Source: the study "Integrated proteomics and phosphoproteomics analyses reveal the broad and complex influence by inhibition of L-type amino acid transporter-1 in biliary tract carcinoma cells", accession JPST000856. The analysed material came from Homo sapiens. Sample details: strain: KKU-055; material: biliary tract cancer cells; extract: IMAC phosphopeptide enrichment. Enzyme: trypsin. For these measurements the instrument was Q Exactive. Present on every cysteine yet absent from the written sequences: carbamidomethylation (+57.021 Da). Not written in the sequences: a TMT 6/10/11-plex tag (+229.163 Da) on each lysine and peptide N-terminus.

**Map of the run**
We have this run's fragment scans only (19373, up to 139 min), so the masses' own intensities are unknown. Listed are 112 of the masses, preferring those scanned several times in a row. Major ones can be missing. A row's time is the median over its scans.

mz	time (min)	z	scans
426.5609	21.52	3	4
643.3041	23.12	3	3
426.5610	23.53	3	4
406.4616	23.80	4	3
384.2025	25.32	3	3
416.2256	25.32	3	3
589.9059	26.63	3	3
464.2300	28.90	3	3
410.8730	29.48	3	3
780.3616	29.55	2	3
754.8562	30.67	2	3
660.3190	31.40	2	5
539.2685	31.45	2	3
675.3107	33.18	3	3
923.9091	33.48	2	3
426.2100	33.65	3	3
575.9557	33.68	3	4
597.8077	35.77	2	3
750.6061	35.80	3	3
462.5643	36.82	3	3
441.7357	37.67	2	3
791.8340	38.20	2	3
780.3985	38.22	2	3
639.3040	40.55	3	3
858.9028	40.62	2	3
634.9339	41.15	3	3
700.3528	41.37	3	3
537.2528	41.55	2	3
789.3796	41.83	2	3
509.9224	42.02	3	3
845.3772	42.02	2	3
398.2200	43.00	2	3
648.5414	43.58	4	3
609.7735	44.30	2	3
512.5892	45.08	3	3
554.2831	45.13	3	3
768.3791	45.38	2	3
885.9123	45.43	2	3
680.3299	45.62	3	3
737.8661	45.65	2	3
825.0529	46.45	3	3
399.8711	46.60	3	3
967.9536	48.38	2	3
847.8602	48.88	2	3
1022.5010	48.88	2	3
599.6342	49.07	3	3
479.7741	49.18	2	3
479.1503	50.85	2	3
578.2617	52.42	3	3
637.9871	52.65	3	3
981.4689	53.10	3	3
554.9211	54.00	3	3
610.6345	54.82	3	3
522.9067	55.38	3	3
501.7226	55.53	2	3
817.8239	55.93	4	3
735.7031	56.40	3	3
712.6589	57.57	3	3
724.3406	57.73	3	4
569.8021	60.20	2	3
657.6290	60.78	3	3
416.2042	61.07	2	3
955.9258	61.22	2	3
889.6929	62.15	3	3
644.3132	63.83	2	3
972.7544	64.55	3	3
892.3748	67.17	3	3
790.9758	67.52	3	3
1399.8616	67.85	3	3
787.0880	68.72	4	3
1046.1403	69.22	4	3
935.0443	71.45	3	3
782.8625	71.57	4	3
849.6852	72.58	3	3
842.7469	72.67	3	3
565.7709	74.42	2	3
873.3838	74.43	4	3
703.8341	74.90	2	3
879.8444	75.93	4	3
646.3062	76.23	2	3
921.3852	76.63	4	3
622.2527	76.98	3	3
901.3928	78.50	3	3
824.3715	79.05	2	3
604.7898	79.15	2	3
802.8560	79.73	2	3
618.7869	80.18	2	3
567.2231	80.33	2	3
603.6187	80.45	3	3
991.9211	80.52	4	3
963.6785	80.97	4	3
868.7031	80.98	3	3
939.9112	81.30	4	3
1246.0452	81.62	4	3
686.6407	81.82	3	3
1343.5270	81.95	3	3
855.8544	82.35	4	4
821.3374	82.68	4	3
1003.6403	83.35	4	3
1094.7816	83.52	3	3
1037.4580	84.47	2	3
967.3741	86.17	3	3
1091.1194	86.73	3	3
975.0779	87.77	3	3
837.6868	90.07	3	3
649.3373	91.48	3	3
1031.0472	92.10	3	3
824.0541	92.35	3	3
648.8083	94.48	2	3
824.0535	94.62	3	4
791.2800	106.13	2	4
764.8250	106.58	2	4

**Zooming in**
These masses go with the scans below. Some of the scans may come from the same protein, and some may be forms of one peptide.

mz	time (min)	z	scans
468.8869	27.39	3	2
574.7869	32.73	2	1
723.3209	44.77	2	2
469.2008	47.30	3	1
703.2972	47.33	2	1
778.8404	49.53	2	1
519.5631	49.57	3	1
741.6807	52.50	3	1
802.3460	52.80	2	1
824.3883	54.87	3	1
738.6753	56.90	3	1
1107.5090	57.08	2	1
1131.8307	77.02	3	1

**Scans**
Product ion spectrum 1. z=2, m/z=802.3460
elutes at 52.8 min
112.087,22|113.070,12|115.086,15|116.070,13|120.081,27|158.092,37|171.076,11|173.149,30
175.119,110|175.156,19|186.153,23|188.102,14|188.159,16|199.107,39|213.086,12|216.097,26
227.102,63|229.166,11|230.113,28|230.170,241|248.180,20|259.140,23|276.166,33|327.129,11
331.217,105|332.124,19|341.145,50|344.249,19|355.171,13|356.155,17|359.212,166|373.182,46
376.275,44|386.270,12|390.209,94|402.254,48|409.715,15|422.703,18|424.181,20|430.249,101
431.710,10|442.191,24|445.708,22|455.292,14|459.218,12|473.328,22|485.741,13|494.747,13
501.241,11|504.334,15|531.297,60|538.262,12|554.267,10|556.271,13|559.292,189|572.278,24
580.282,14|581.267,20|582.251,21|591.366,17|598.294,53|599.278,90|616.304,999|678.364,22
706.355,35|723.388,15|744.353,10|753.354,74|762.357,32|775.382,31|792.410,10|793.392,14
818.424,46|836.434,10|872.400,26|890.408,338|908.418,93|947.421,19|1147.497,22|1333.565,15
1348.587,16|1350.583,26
Candidate peptides:
1) EAEFS[Phospho]DPENTR, probability 99%
From: RNA-binding protein 20 (RBM20, Q5T481)
Peak annotations:
immonium R-NH3	112.087
immonium F	120.081
y1-NH3	158.092
y1	175.119
NT-CO internal	188.102
PE-CO internal	199.107
DP internal	213.086
NT internal	216.097
PE internal	227.102
cleaved tag	230.170
y2-NH3	259.140
y2	276.166
a1	331.217
PEN internal	341.145
b1	359.212
y3-NH3	373.182
y3	390.209
a2	402.254
b2	430.249
PENT internal	442.191
y4-H2O	501.241
a3	531.297
b3	559.292
y5-H2O	598.294
y5-NH3	599.278
y5	616.304
a4	678.364
b4	706.355
precursor-H3PO4^2	753.354
b5-H3PO4	775.382
b6-H3PO4	890.408
y8-H3PO4	947.421
y10-H3PO4	1147.497

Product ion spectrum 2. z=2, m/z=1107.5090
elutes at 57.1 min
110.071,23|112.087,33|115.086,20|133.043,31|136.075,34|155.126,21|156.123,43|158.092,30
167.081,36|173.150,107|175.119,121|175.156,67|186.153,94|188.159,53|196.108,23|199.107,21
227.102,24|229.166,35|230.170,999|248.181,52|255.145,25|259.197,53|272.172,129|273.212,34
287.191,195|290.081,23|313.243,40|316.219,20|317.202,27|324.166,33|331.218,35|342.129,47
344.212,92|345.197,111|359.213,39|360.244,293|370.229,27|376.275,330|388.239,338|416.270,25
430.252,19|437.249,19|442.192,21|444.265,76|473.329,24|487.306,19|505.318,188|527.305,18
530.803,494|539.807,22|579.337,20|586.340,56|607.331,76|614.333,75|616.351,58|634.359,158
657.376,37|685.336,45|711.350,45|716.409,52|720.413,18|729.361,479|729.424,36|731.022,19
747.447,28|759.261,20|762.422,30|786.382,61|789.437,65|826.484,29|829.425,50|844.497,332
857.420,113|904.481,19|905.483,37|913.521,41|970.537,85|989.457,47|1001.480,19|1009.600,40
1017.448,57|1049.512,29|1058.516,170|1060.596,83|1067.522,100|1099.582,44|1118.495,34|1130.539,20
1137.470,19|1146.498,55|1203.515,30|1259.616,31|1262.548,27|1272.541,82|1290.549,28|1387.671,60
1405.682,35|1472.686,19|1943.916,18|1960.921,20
Candidate peptides:
1) GTPEDGACEGS[Phospho]PLEEK, probability 99%
From: RNA-binding protein 20 (RBM20, Q5T481)
Peak annotations:
immonium C(cam)	133.043
TP internal	199.107
PE internal	227.102
cleaved tag	230.170
a1	259.197
b1	287.191
CE internal	290.081
PED internal	342.129
a2	360.244
b2-H2O	370.229
y1	376.275
b2	388.239
y2-H2O	487.306
y2	505.318
a4	586.340
b4	614.333
y3-H2O	616.351
y3	634.359
b5-H2O	711.350
b5	729.361
y4	747.447
b6	786.382
y5-H2O	826.484
a7	829.425
y5	844.497
b7	857.420
y6-H3PO4	913.521
y7-H3PO4	970.537
a8	989.457
b8	1017.448
precursor-H3PO4^2	1058.516
y8-H3PO4	1099.582
a9	1118.495
b9	1146.498
b10	1203.515
y9-H3PO4	1259.616
b11-H3PO4	1272.541
y11-H3PO4	1387.671

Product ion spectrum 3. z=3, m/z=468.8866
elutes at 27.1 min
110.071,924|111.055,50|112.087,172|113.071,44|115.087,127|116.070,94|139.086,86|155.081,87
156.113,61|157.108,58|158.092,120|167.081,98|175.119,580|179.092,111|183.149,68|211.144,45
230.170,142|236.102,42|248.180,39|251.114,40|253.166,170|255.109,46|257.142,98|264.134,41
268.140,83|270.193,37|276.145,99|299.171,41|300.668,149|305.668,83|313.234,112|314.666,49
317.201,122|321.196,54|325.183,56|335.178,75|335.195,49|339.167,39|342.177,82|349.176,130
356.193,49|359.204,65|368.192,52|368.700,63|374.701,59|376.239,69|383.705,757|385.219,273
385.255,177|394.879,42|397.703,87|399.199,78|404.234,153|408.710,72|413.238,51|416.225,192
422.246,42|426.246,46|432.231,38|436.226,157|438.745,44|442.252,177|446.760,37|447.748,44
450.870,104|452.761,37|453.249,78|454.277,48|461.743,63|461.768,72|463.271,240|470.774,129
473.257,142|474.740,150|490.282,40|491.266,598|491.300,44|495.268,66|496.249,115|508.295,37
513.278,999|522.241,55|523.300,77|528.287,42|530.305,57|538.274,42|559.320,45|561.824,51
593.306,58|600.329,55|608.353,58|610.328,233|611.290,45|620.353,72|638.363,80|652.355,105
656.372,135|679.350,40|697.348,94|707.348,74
Candidate peptides:
1) SSSHS[Phospho]PPGPSR, probability 99%
From: RNA-binding protein 20 (RBM20, Q5T481)
Peak annotations:
immonium H	110.071
immonium R-NH3	112.087
PG internal	155.081
y1-H2O	157.108
y1-NH3	158.092
y1	175.119
cleaved tag	230.170
y5^2	257.142
y6^2	305.668
b4^2	314.666
b1	317.201
PGPS internal	339.167
y3-NH3	342.177
b5-H3PO4^2	349.176
y3	359.204
a2	376.239
b6-H3PO4^2	397.703
y4-NH3	399.199
b2	404.234
y8-H3PO4^2	408.710
y4	416.225
precursor-H3PO4^3	436.226
a3	463.271
b3-H2O	473.257
b8-H3PO4^2	474.740
b3	491.266
y5-H2O	495.268
y5-NH3	496.249
y5	513.278
y6-NH3	593.306
y6	610.328
y7-H3PO4	679.350
b5-H3PO4	697.348

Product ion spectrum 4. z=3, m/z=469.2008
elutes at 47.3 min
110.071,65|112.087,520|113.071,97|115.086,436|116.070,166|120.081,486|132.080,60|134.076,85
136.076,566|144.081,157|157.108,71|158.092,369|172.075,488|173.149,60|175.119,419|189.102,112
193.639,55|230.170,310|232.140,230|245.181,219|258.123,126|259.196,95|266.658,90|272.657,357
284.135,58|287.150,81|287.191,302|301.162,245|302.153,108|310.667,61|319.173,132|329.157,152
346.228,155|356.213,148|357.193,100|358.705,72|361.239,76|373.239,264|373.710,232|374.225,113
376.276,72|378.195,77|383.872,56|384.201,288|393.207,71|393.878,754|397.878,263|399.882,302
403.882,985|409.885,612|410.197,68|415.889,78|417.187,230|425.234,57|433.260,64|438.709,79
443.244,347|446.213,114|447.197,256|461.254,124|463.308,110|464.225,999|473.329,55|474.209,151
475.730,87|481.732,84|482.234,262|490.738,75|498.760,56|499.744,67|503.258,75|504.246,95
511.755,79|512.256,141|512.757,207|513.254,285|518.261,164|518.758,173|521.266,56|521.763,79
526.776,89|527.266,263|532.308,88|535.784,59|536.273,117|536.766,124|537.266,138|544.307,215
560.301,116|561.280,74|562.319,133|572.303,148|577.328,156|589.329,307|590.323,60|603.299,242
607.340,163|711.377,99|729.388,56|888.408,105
Candidate peptides:
1) GSS[Phospho]FRYS[Phospho]GR, probability 85%
2) GS[Phospho]SFRYS[Phospho]GR, probability 10%
From: FERM, ARHGEF and pleckstrin domain-containing protein 2 (FARP2, O94887) (or a close relative)
Peak annotations for the leading candidate:
immonium R-NH3	112.087
immonium F	120.081
immonium Y	136.076
y1-H2O	157.108
y1-NH3	158.092
y1	175.119
cleaved tag	230.170
y2	232.140
a1	259.196
b1	287.191
y3-H3PO4	301.162
y5-H3PO4^2	310.667
a2	346.228
b2-H2O	356.213
b5-H3PO4^2	373.710
b2	374.225
y6-H3PO4^2	384.201
b3-H3PO4	443.244
y4-H3PO4	464.225
b4-H3PO4	590.323

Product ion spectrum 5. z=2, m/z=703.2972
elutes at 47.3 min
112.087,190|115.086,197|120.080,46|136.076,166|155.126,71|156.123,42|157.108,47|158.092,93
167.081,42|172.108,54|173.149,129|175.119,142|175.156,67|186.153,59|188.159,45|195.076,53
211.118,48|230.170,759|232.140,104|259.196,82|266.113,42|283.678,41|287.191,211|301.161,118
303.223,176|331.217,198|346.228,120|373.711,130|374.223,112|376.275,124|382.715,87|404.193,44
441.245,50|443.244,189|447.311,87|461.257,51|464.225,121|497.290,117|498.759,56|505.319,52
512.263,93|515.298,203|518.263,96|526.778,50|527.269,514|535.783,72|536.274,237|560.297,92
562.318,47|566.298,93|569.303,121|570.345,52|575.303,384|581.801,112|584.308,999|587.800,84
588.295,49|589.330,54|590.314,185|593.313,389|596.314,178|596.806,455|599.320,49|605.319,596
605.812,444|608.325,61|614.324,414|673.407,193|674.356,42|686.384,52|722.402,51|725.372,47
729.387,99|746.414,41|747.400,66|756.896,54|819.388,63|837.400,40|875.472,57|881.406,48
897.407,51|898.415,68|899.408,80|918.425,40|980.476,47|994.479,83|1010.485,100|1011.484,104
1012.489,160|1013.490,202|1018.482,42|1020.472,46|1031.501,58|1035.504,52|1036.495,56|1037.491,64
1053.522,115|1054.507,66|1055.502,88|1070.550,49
The same neutral mass as scan 4, in a different charge state and at about the same time. A modification may sit on another residue here, which would move the fragments between the two sites. Shared peaks include that scan's b1, b2, y1 and y2.
Candidate peptides:
1) GSSFRY[Phospho]S[Phospho]GR, probability 90%
2) GSS[Phospho]FRYS[Phospho]GR, probability 10%
From: FERM, ARHGEF and pleckstrin domain-containing protein 2 (FARP2, O94887) (or a close relative)
Peak annotations for the leading candidate:
immonium R-NH3	112.087
immonium F	120.080
immonium Y	136.076
y1-H2O	157.108
y1-NH3	158.092
y1	175.119
cleaved tag	230.170
y2	232.140
a1	259.196
b1	287.191
y3-H3PO4	301.161
a2	346.228
b5-H2O^2	373.711
b2	374.223
b5^2	382.715
b3-H2O	443.244
b3	461.257
b4-H2O	590.314
b4	608.325
b5-H2O	746.414
b5-NH3	747.400

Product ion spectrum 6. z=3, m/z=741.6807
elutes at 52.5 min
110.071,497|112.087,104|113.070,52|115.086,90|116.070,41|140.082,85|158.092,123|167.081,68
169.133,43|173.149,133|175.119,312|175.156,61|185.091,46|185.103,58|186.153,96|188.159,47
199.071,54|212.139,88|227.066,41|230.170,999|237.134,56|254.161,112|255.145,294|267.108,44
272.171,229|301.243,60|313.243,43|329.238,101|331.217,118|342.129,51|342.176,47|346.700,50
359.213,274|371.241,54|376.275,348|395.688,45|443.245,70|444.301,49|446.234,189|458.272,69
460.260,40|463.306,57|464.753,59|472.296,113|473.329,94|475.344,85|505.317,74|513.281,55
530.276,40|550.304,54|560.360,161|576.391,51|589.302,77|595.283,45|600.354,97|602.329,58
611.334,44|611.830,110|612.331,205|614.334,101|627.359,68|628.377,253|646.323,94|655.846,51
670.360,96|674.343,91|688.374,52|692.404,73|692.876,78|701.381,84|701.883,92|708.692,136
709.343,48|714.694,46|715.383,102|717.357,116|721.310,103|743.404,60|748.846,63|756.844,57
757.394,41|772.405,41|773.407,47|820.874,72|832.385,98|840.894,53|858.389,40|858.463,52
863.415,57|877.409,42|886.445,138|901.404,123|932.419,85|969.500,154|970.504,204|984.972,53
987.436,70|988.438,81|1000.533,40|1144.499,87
Candidate peptides:
1) ETEGADS[Phospho]PRPEDSGIVPR isolated at M+2, probability 99%
From: RNA-binding protein 20 (RBM20, Q5T481)
Peak annotations:
immonium R-NH3	112.087
y1-NH3	158.092
y1	175.119
cleaved tag	230.170
y2-H2O	254.161
y2-NH3	255.145
y2	272.171
a1	331.217
PED internal	342.129
b1	359.213
y3	371.241
b2	460.260
b3	589.302
PRPED internal	595.283
y11^2	611.830
y11^2 13C	612.331
y6	628.377
b4	646.323
b5	717.357
y7	743.404
b6	832.385
b7-H3PO4	901.404
y9	969.500
y9 13C	970.504

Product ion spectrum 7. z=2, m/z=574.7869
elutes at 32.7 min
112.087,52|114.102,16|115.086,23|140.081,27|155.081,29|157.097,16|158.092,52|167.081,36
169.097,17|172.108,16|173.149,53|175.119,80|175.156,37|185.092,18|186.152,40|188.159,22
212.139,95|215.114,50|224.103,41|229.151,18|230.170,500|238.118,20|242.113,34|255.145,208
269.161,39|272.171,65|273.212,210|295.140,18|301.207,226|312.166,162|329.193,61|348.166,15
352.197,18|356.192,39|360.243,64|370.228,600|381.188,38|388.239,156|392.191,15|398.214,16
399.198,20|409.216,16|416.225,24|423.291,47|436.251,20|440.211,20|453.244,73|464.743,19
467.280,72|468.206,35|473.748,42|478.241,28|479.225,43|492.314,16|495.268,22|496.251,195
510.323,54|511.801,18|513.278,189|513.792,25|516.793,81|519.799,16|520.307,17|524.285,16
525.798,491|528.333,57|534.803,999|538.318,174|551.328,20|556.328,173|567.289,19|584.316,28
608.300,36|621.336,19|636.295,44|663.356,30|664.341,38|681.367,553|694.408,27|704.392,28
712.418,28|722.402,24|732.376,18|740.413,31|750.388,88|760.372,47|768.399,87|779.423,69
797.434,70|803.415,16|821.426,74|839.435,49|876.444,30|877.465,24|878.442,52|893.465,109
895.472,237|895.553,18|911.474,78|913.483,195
Candidate peptides:
1) AS[Phospho]PAPSGPR, probability 99%
From: RNA-binding protein 20 (RBM20, Q5T481)
Peak annotations:
immonium R-NH3	112.087
GP internal	155.081
PS-CO internal	157.097
y1-NH3	158.092
PS-H2O internal	167.081
PA internal	169.097
y1	175.119
PS internal	185.092
PSG-H2O internal	224.103
cleaved tag	230.170
PSG internal	242.113
y2-NH3	255.145
y2	272.171
a1	273.212
b1	301.207
y3-NH3	312.166
y3	329.193
b2-H3PO4	370.228
y4-H2O	398.214
y4-NH3	399.198
y4	416.225
a2	440.211
b3-H3PO4	467.280
b2	468.206
y5-H2O	495.268
y5-NH3	496.251
y5	513.278
precursor-H3PO4^2	525.798
b4-H3PO4	538.318
y6-NH3	567.289
y6	584.316
a4	608.300
b4	636.295
y7-H2O	663.356
y7-NH3	664.341
y7	681.367
b6-H3PO4	722.402
y8-H3PO4	750.388
b7-H3PO4	779.423

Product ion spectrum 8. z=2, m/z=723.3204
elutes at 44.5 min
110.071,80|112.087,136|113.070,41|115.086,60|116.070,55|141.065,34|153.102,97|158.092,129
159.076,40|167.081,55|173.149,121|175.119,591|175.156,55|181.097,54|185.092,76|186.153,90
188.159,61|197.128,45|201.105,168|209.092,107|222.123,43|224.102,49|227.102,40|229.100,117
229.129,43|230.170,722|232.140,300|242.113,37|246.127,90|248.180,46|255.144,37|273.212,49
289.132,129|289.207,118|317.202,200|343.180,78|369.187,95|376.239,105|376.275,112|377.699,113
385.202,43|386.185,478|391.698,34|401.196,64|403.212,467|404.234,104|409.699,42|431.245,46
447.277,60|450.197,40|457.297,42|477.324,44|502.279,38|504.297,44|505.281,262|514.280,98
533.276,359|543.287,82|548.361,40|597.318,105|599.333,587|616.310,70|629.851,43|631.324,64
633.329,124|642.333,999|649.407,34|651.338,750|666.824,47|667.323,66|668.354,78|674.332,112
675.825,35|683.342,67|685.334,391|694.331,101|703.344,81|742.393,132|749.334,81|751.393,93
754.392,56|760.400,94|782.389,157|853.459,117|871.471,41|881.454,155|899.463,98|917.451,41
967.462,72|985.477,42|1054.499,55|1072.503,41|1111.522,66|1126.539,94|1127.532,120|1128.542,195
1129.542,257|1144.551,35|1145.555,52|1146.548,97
Candidate peptides:
1) SSEM[Oxidation]S[Phospho]PVPMR, probability 99%
From: Rap guanine nucleotide exchange factor 6 (RAPGEF6, Q8TEU7)
Peak annotations:
immonium R-NH3	112.087
y1-NH3	158.092
y1	175.119
cleaved tag	230.170
y2-NH3	289.132
a1	289.207
b1	317.202
a2	376.239
y3-H2O	385.202
y3-NH3	386.185
y3	403.212
b2	404.234
y4	502.279
a3	505.281
b3	533.276
y5	599.333
b4-CH4SO	616.310
y6-H3PO4	668.354
precursor-H3PO4^2	674.332
b5-H3PO4	749.334

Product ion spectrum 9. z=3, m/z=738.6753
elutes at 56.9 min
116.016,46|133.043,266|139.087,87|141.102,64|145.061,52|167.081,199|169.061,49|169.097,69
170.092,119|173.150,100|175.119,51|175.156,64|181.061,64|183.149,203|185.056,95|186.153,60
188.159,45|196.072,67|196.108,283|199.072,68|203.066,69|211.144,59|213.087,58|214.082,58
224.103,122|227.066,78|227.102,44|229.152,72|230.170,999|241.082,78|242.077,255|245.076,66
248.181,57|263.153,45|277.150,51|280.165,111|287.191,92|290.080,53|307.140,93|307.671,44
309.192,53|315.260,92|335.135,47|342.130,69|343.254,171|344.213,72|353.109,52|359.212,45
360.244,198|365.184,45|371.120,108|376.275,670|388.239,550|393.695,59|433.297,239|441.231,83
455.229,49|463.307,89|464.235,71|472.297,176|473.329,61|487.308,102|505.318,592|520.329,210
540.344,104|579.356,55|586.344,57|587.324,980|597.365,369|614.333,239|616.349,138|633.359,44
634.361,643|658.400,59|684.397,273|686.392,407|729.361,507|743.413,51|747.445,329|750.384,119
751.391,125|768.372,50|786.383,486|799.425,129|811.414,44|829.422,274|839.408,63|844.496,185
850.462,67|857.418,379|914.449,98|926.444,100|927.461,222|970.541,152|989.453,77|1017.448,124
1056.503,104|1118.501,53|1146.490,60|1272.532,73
The same neutral mass as scan 2, at another charge and at about the same time. Recurring here: scan 2's b7, b8, b9, y1, y2, y3, y4 and y5.
Candidate peptides:
1) GTPEDGACEGS[Phospho]PLEEK, probability 99%
From: RNA-binding protein 20 (RBM20, Q5T481)
Peak annotations:
immonium C(cam)	133.043
cleaved tag	230.170
b1	287.191
PED internal	342.130
a2	360.244
y1	376.275
b2	388.239
y2-H2O	487.308
y2	505.318
b4	614.333
y3-H2O	616.349
y3	634.361
b5	729.361
y4	747.445
b6-H2O	768.372
b6	786.383
a7	829.422
b7-H2O	839.408
y5	844.496
b7	857.418
y7-H3PO4	970.541
a8	989.453
b8	1017.448
a9	1118.501
b9	1146.490
b11-H3PO4	1272.532

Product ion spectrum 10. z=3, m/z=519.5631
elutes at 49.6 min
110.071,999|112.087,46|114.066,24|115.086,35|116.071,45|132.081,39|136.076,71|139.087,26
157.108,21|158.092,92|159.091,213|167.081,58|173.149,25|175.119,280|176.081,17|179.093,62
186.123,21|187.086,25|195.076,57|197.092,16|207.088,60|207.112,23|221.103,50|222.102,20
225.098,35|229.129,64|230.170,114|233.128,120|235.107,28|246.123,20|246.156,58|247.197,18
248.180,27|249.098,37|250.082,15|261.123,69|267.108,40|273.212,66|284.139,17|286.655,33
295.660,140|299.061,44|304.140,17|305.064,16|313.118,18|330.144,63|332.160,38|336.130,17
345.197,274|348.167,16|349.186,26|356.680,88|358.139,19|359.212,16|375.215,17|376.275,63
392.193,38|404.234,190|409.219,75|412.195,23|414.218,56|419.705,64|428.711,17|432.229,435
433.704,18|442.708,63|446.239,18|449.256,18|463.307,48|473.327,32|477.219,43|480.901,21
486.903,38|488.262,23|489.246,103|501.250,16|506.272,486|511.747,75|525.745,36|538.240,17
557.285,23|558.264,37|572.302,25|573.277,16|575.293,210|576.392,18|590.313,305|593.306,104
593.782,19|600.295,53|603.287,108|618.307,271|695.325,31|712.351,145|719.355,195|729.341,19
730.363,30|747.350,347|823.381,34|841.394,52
Candidate peptides:
1) DSWEHS[Phospho]PYAR, probability 99%
From: RNA-binding protein 20 (RBM20, Q5T481)
Peak annotations:
immonium H	110.071
immonium R-NH3	112.087
immonium Y	136.076
y1-H2O	157.108
y1-NH3	158.092
immonium W	159.091
y1	175.119
YA-CO internal	207.112
y2-NH3	229.129
cleaved tag	230.170
PY-CO internal	233.128
YA internal	235.107
y2	246.156
EH-H2O internal	249.098
PY internal	261.123
EH internal	267.108
HS[Phospho] internal	305.064
PYA internal	332.160
b1	345.197
y6-H3PO4^2	356.680
y3-NH3	392.193
a2	404.234
y3	409.219
b2-H2O	414.218
b2	432.229
b5-H2O^2	433.704
b5^2	442.708
b6-H3PO4^2	477.219
precursor-H3PO4^3	486.903
y4-H2O	488.262
y4-NH3	489.246
y4	506.272
b7-H3PO4^2	525.745
y5-H3PO4	575.293
a3	590.313
b3-H2O	600.295
b3	618.307
y6-H3PO4	712.351
a4	719.355
b4-H2O	729.341
b4	747.350
y7-H3PO4	841.394

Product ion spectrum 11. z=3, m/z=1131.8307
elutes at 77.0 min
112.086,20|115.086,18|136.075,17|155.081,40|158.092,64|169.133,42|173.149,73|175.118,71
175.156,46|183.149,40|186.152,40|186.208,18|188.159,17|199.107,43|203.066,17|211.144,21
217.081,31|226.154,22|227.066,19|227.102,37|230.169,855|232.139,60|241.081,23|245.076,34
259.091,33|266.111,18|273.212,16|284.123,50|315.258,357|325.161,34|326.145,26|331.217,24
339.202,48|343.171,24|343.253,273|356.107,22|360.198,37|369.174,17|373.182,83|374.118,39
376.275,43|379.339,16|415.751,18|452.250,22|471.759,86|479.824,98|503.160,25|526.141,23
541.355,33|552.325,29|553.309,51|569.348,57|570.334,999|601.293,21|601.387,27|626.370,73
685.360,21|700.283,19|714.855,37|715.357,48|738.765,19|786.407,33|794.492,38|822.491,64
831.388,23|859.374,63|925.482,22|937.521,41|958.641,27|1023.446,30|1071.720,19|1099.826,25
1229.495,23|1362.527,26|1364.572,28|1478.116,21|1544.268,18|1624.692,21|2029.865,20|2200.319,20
Candidate peptides:
1) LPEGPVDS[Phospho]EDDEEEDEEIDRTDPLQGR, probability 99%
From: Rap guanine nucleotide exchange factor 6 (RAPGEF6, Q8TEU7)
Peak annotations:
immonium R-NH3	112.086
GP internal	155.081
y1-NH3	158.092
y1	175.118
PL-CO internal	183.149
PE-CO internal	199.107
PL internal	211.144
TD internal	217.081
ED-H2O internal	227.066
PE internal	227.102
cleaved tag	230.169
y2	232.139
EE-H2O internal	241.081
ED internal	245.076
EE internal	259.091
PEG-H2O internal	266.111
PEG internal	284.123
a1	315.258
PLQ internal	339.202
y3-NH3	343.171
b1	343.253
DEE-H2O internal	356.107
y3	360.198
GPVD internal	369.174
DRT internal	373.182
DEE internal	374.118
y8^2	471.759
DEEE internal	503.160
a3	541.355
y5-NH3	553.309
b3	569.348
y5	570.334
b4	626.370
y6	685.360
y12^2	714.855
y12^2 13C	715.357
y7	786.407
a6	794.492
b6	822.491
y8-NH3	925.482
b7	937.521
y17^2	1023.446

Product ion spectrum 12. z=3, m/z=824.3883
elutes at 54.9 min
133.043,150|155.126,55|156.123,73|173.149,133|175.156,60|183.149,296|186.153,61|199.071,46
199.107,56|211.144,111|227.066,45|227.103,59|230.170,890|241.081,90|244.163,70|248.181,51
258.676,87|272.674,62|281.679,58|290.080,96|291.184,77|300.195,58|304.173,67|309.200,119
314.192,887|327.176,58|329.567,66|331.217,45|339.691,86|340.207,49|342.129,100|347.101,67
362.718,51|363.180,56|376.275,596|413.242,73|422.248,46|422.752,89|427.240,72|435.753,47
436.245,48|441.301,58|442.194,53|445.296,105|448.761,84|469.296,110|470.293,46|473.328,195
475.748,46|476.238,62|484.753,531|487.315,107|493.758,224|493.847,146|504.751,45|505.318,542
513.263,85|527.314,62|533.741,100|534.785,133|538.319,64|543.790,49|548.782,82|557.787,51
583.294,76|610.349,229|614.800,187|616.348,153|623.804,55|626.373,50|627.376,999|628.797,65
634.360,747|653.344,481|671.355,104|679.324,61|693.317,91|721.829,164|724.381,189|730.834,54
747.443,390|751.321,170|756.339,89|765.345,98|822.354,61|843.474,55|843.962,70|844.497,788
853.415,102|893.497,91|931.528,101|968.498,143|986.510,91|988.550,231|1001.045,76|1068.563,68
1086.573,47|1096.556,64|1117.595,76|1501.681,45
Compared with scan 9, this peptide measures about 257.14 Da heavier. Shared peaks include scan 9's y1, y2, y3, y4 and y5.
Candidate peptides:
1) TRGT[Phospho]PEDGACEGSPLEEK, probability 99%
From: RNA-binding protein 20 (RBM20, Q5T481)
Peak annotations:
immonium C(cam)	133.043
PL-CO internal	183.149
PE-CO internal	199.107
PL internal	211.144
PE internal	227.103
cleaved tag	230.170
b2^2	244.163
b3^2	272.674
CE internal	290.080
b4-H3PO4^2	314.192
b1	331.217
PED internal	342.129
CEG internal	347.101
b5-H3PO4^2	362.718
b4^2	363.180
y1	376.275
y5^2	422.752
b6-H3PO4^2	427.240
b2-NH3	470.293
b7-H3PO4^2	484.753
b2	487.315
y2	505.318
b8-H3PO4^2	513.263
b3-NH3	527.314
b7^2	533.741
b9-H3PO4^2	548.782
y3-H2O	616.348
b4-H3PO4	627.376
b10-H3PO4^2	628.797
y3	634.360
b11-H3PO4^2	693.317
b12-H3PO4^2	721.829
y4	747.443
b13-H3PO4^2	765.345
y5	844.497
y6	931.528
b7-H3PO4	968.498
y7	988.550
b9-H3PO4	1096.556
y8	1117.595

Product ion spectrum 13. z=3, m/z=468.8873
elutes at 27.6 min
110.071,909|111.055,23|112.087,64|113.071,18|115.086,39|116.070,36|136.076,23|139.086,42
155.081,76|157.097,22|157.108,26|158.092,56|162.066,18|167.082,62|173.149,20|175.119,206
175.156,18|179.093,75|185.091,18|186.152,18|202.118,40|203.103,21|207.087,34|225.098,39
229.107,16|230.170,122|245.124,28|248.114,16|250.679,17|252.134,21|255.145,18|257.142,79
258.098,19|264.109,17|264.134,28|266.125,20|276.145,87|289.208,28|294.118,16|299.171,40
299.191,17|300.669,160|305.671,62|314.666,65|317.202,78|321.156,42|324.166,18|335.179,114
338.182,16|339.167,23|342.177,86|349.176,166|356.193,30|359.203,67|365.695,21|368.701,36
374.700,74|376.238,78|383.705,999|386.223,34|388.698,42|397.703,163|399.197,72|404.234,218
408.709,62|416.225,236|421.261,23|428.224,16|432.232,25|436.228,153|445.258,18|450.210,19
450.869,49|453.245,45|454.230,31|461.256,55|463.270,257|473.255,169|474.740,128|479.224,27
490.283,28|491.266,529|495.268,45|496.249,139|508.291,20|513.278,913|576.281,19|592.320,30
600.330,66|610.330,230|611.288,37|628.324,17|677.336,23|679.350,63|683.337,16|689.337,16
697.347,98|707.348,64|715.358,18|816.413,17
Same precursor as scan 3. The peaks in common include that scan's b4^2, y1, y3, y4, y5, y5^2, y6 and y6^2.
Candidate peptides:
1) SSSHS[Phospho]PPGPSR, probability 99%
From: RNA-binding protein 20 (RBM20, Q5T481)
Peak annotations:
immonium H	110.071
immonium R-NH3	112.087
PG internal	155.081
PS-CO internal	157.097
y1-H2O	157.108
y1-NH3	158.092
PS-H2O internal	167.082
y1	175.119
PS internal	185.091
SH-H2O internal	207.087
SH internal	225.098
cleaved tag	230.170
y2-NH3	245.124
PPG internal	252.134
y5^2	257.142
a1	289.208
y6^2	305.671
b4^2	314.666
b1	317.202
PGPS internal	339.167
y3-NH3	342.177
b5-H3PO4^2	349.176
y3	359.203
a2	376.238
b2-H2O	386.223
b6-H3PO4^2	397.703
y4-NH3	399.197
b2	404.234
y8-H3PO4^2	408.709
y4	416.225
precursor-H3PO4^3	436.228
a3	463.270
b3-H2O	473.255
b8-H3PO4^2	474.740
b3	491.266
y5-H2O	495.268
y5-NH3	496.249
y5	513.278
y6-H2O	592.320
a4	600.330
y6	610.330
b4	628.324
y7-H3PO4	679.350
b5-H3PO4	697.347
y8-H3PO4	816.413

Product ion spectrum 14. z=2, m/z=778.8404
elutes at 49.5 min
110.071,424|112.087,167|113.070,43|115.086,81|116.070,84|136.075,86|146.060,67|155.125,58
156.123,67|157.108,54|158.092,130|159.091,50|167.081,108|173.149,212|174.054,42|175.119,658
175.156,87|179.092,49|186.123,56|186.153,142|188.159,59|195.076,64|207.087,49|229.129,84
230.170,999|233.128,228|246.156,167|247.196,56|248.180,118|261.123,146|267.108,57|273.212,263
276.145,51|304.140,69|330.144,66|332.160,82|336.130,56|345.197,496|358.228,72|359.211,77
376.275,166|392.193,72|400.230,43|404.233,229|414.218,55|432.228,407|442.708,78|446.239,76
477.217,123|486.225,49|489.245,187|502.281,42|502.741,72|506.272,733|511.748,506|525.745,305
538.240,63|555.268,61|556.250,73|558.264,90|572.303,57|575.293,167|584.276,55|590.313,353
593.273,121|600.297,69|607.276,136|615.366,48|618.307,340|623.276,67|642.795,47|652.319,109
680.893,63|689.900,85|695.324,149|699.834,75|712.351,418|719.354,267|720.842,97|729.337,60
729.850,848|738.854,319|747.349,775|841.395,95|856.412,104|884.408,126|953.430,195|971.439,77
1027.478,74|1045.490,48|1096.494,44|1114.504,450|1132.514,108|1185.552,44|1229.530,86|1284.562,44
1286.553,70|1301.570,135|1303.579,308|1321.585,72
The same neutral mass as scan 10, at another charge and at about the same time. Recurring here: that scan's b1, b2, b3, b4, b5^2, y1, y2 and y4.
Candidate peptides:
1) DSWEHS[Phospho]PYAR, probability 99%
From: RNA-binding protein 20 (RBM20, Q5T481)
Peak annotations:
immonium H	110.071
immonium R-NH3	112.087
immonium Y	136.075
y1-H2O	157.108
y1-NH3	158.092
immonium W	159.091
y1	175.119
y2-NH3	229.129
cleaved tag	230.170
PY-CO internal	233.128
y2	246.156
PY internal	261.123
EH internal	267.108
PYA internal	332.160
b1	345.197
y3-NH3	392.193
a2	404.233
b2-H2O	414.218
b2	432.228
b5^2	442.708
b6-H3PO4^2	477.217
y4-NH3	489.245
y4	506.272
b7-H3PO4^2	525.745
y5-H3PO4	575.293
a3	590.313
b3-H2O	600.297
b8-H3PO4^2	607.276
b3	618.307
b9-H3PO4^2	642.795
y6-H3PO4	712.351
a4	719.354
b4-H2O	729.337
precursor-H3PO4^2	729.850
b4	747.349
y7-H3PO4	841.395
a5	856.412
b5	884.408
b6-H3PO4	953.430
y8-H3PO4	1027.478
y9-H3PO4	1114.504

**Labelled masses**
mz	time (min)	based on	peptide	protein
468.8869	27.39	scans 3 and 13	SSSHS[Phospho]PPGPSR	RBM20
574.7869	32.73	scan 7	AS[Phospho]PAPSGPR	RBM20
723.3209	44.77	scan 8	SSEM[Oxidation]S[Phospho]PVPMR	RAPGEF6
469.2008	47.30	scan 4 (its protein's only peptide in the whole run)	GSS[Phospho]FRYS[Phospho]GR (site uncertain)	FARP2 (or a close relative) (rests on one peptide)
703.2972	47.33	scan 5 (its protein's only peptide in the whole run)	GSSFRY[Phospho]S[Phospho]GR (site uncertain)	FARP2 (or a close relative) (rests on one peptide)
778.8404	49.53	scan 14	DSWEHS[Phospho]PYAR	RBM20
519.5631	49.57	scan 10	DSWEHS[Phospho]PYAR	RBM20
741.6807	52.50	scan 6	ETEGADS[Phospho]PRPEDSGIVPR isolated at M+2	RBM20
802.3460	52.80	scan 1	EAEFS[Phospho]DPENTR	RBM20
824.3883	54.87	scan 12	TRGT[Phospho]PEDGACEGSPLEEK	RBM20
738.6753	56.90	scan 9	GTPEDGACEGS[Phospho]PLEEK	RBM20
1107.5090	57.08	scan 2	GTPEDGACEGS[Phospho]PLEEK	RBM20
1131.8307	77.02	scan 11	LPEGPVDS[Phospho]EDDEEEDEEIDRTDPLQGR	RAPGEF6

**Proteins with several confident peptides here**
- Scans 1, 2, 3, 6, 7, 9, 10, 12, 13 and 14: 7 peptides of RNA-binding protein 20 (RBM20, Q5T481). These scans cover residues 31-39, 656-666, 674-683, 872-882, 1068-1085 and 1204-1221 of its 1227 residues.
- Scans 8 and 11: 2 peptides of Rap guanine nucleotide exchange factor 6 (RAPGEF6, Q8TEU7). These scans cover residues 223-249 and 1153-1162 of its 1601 residues.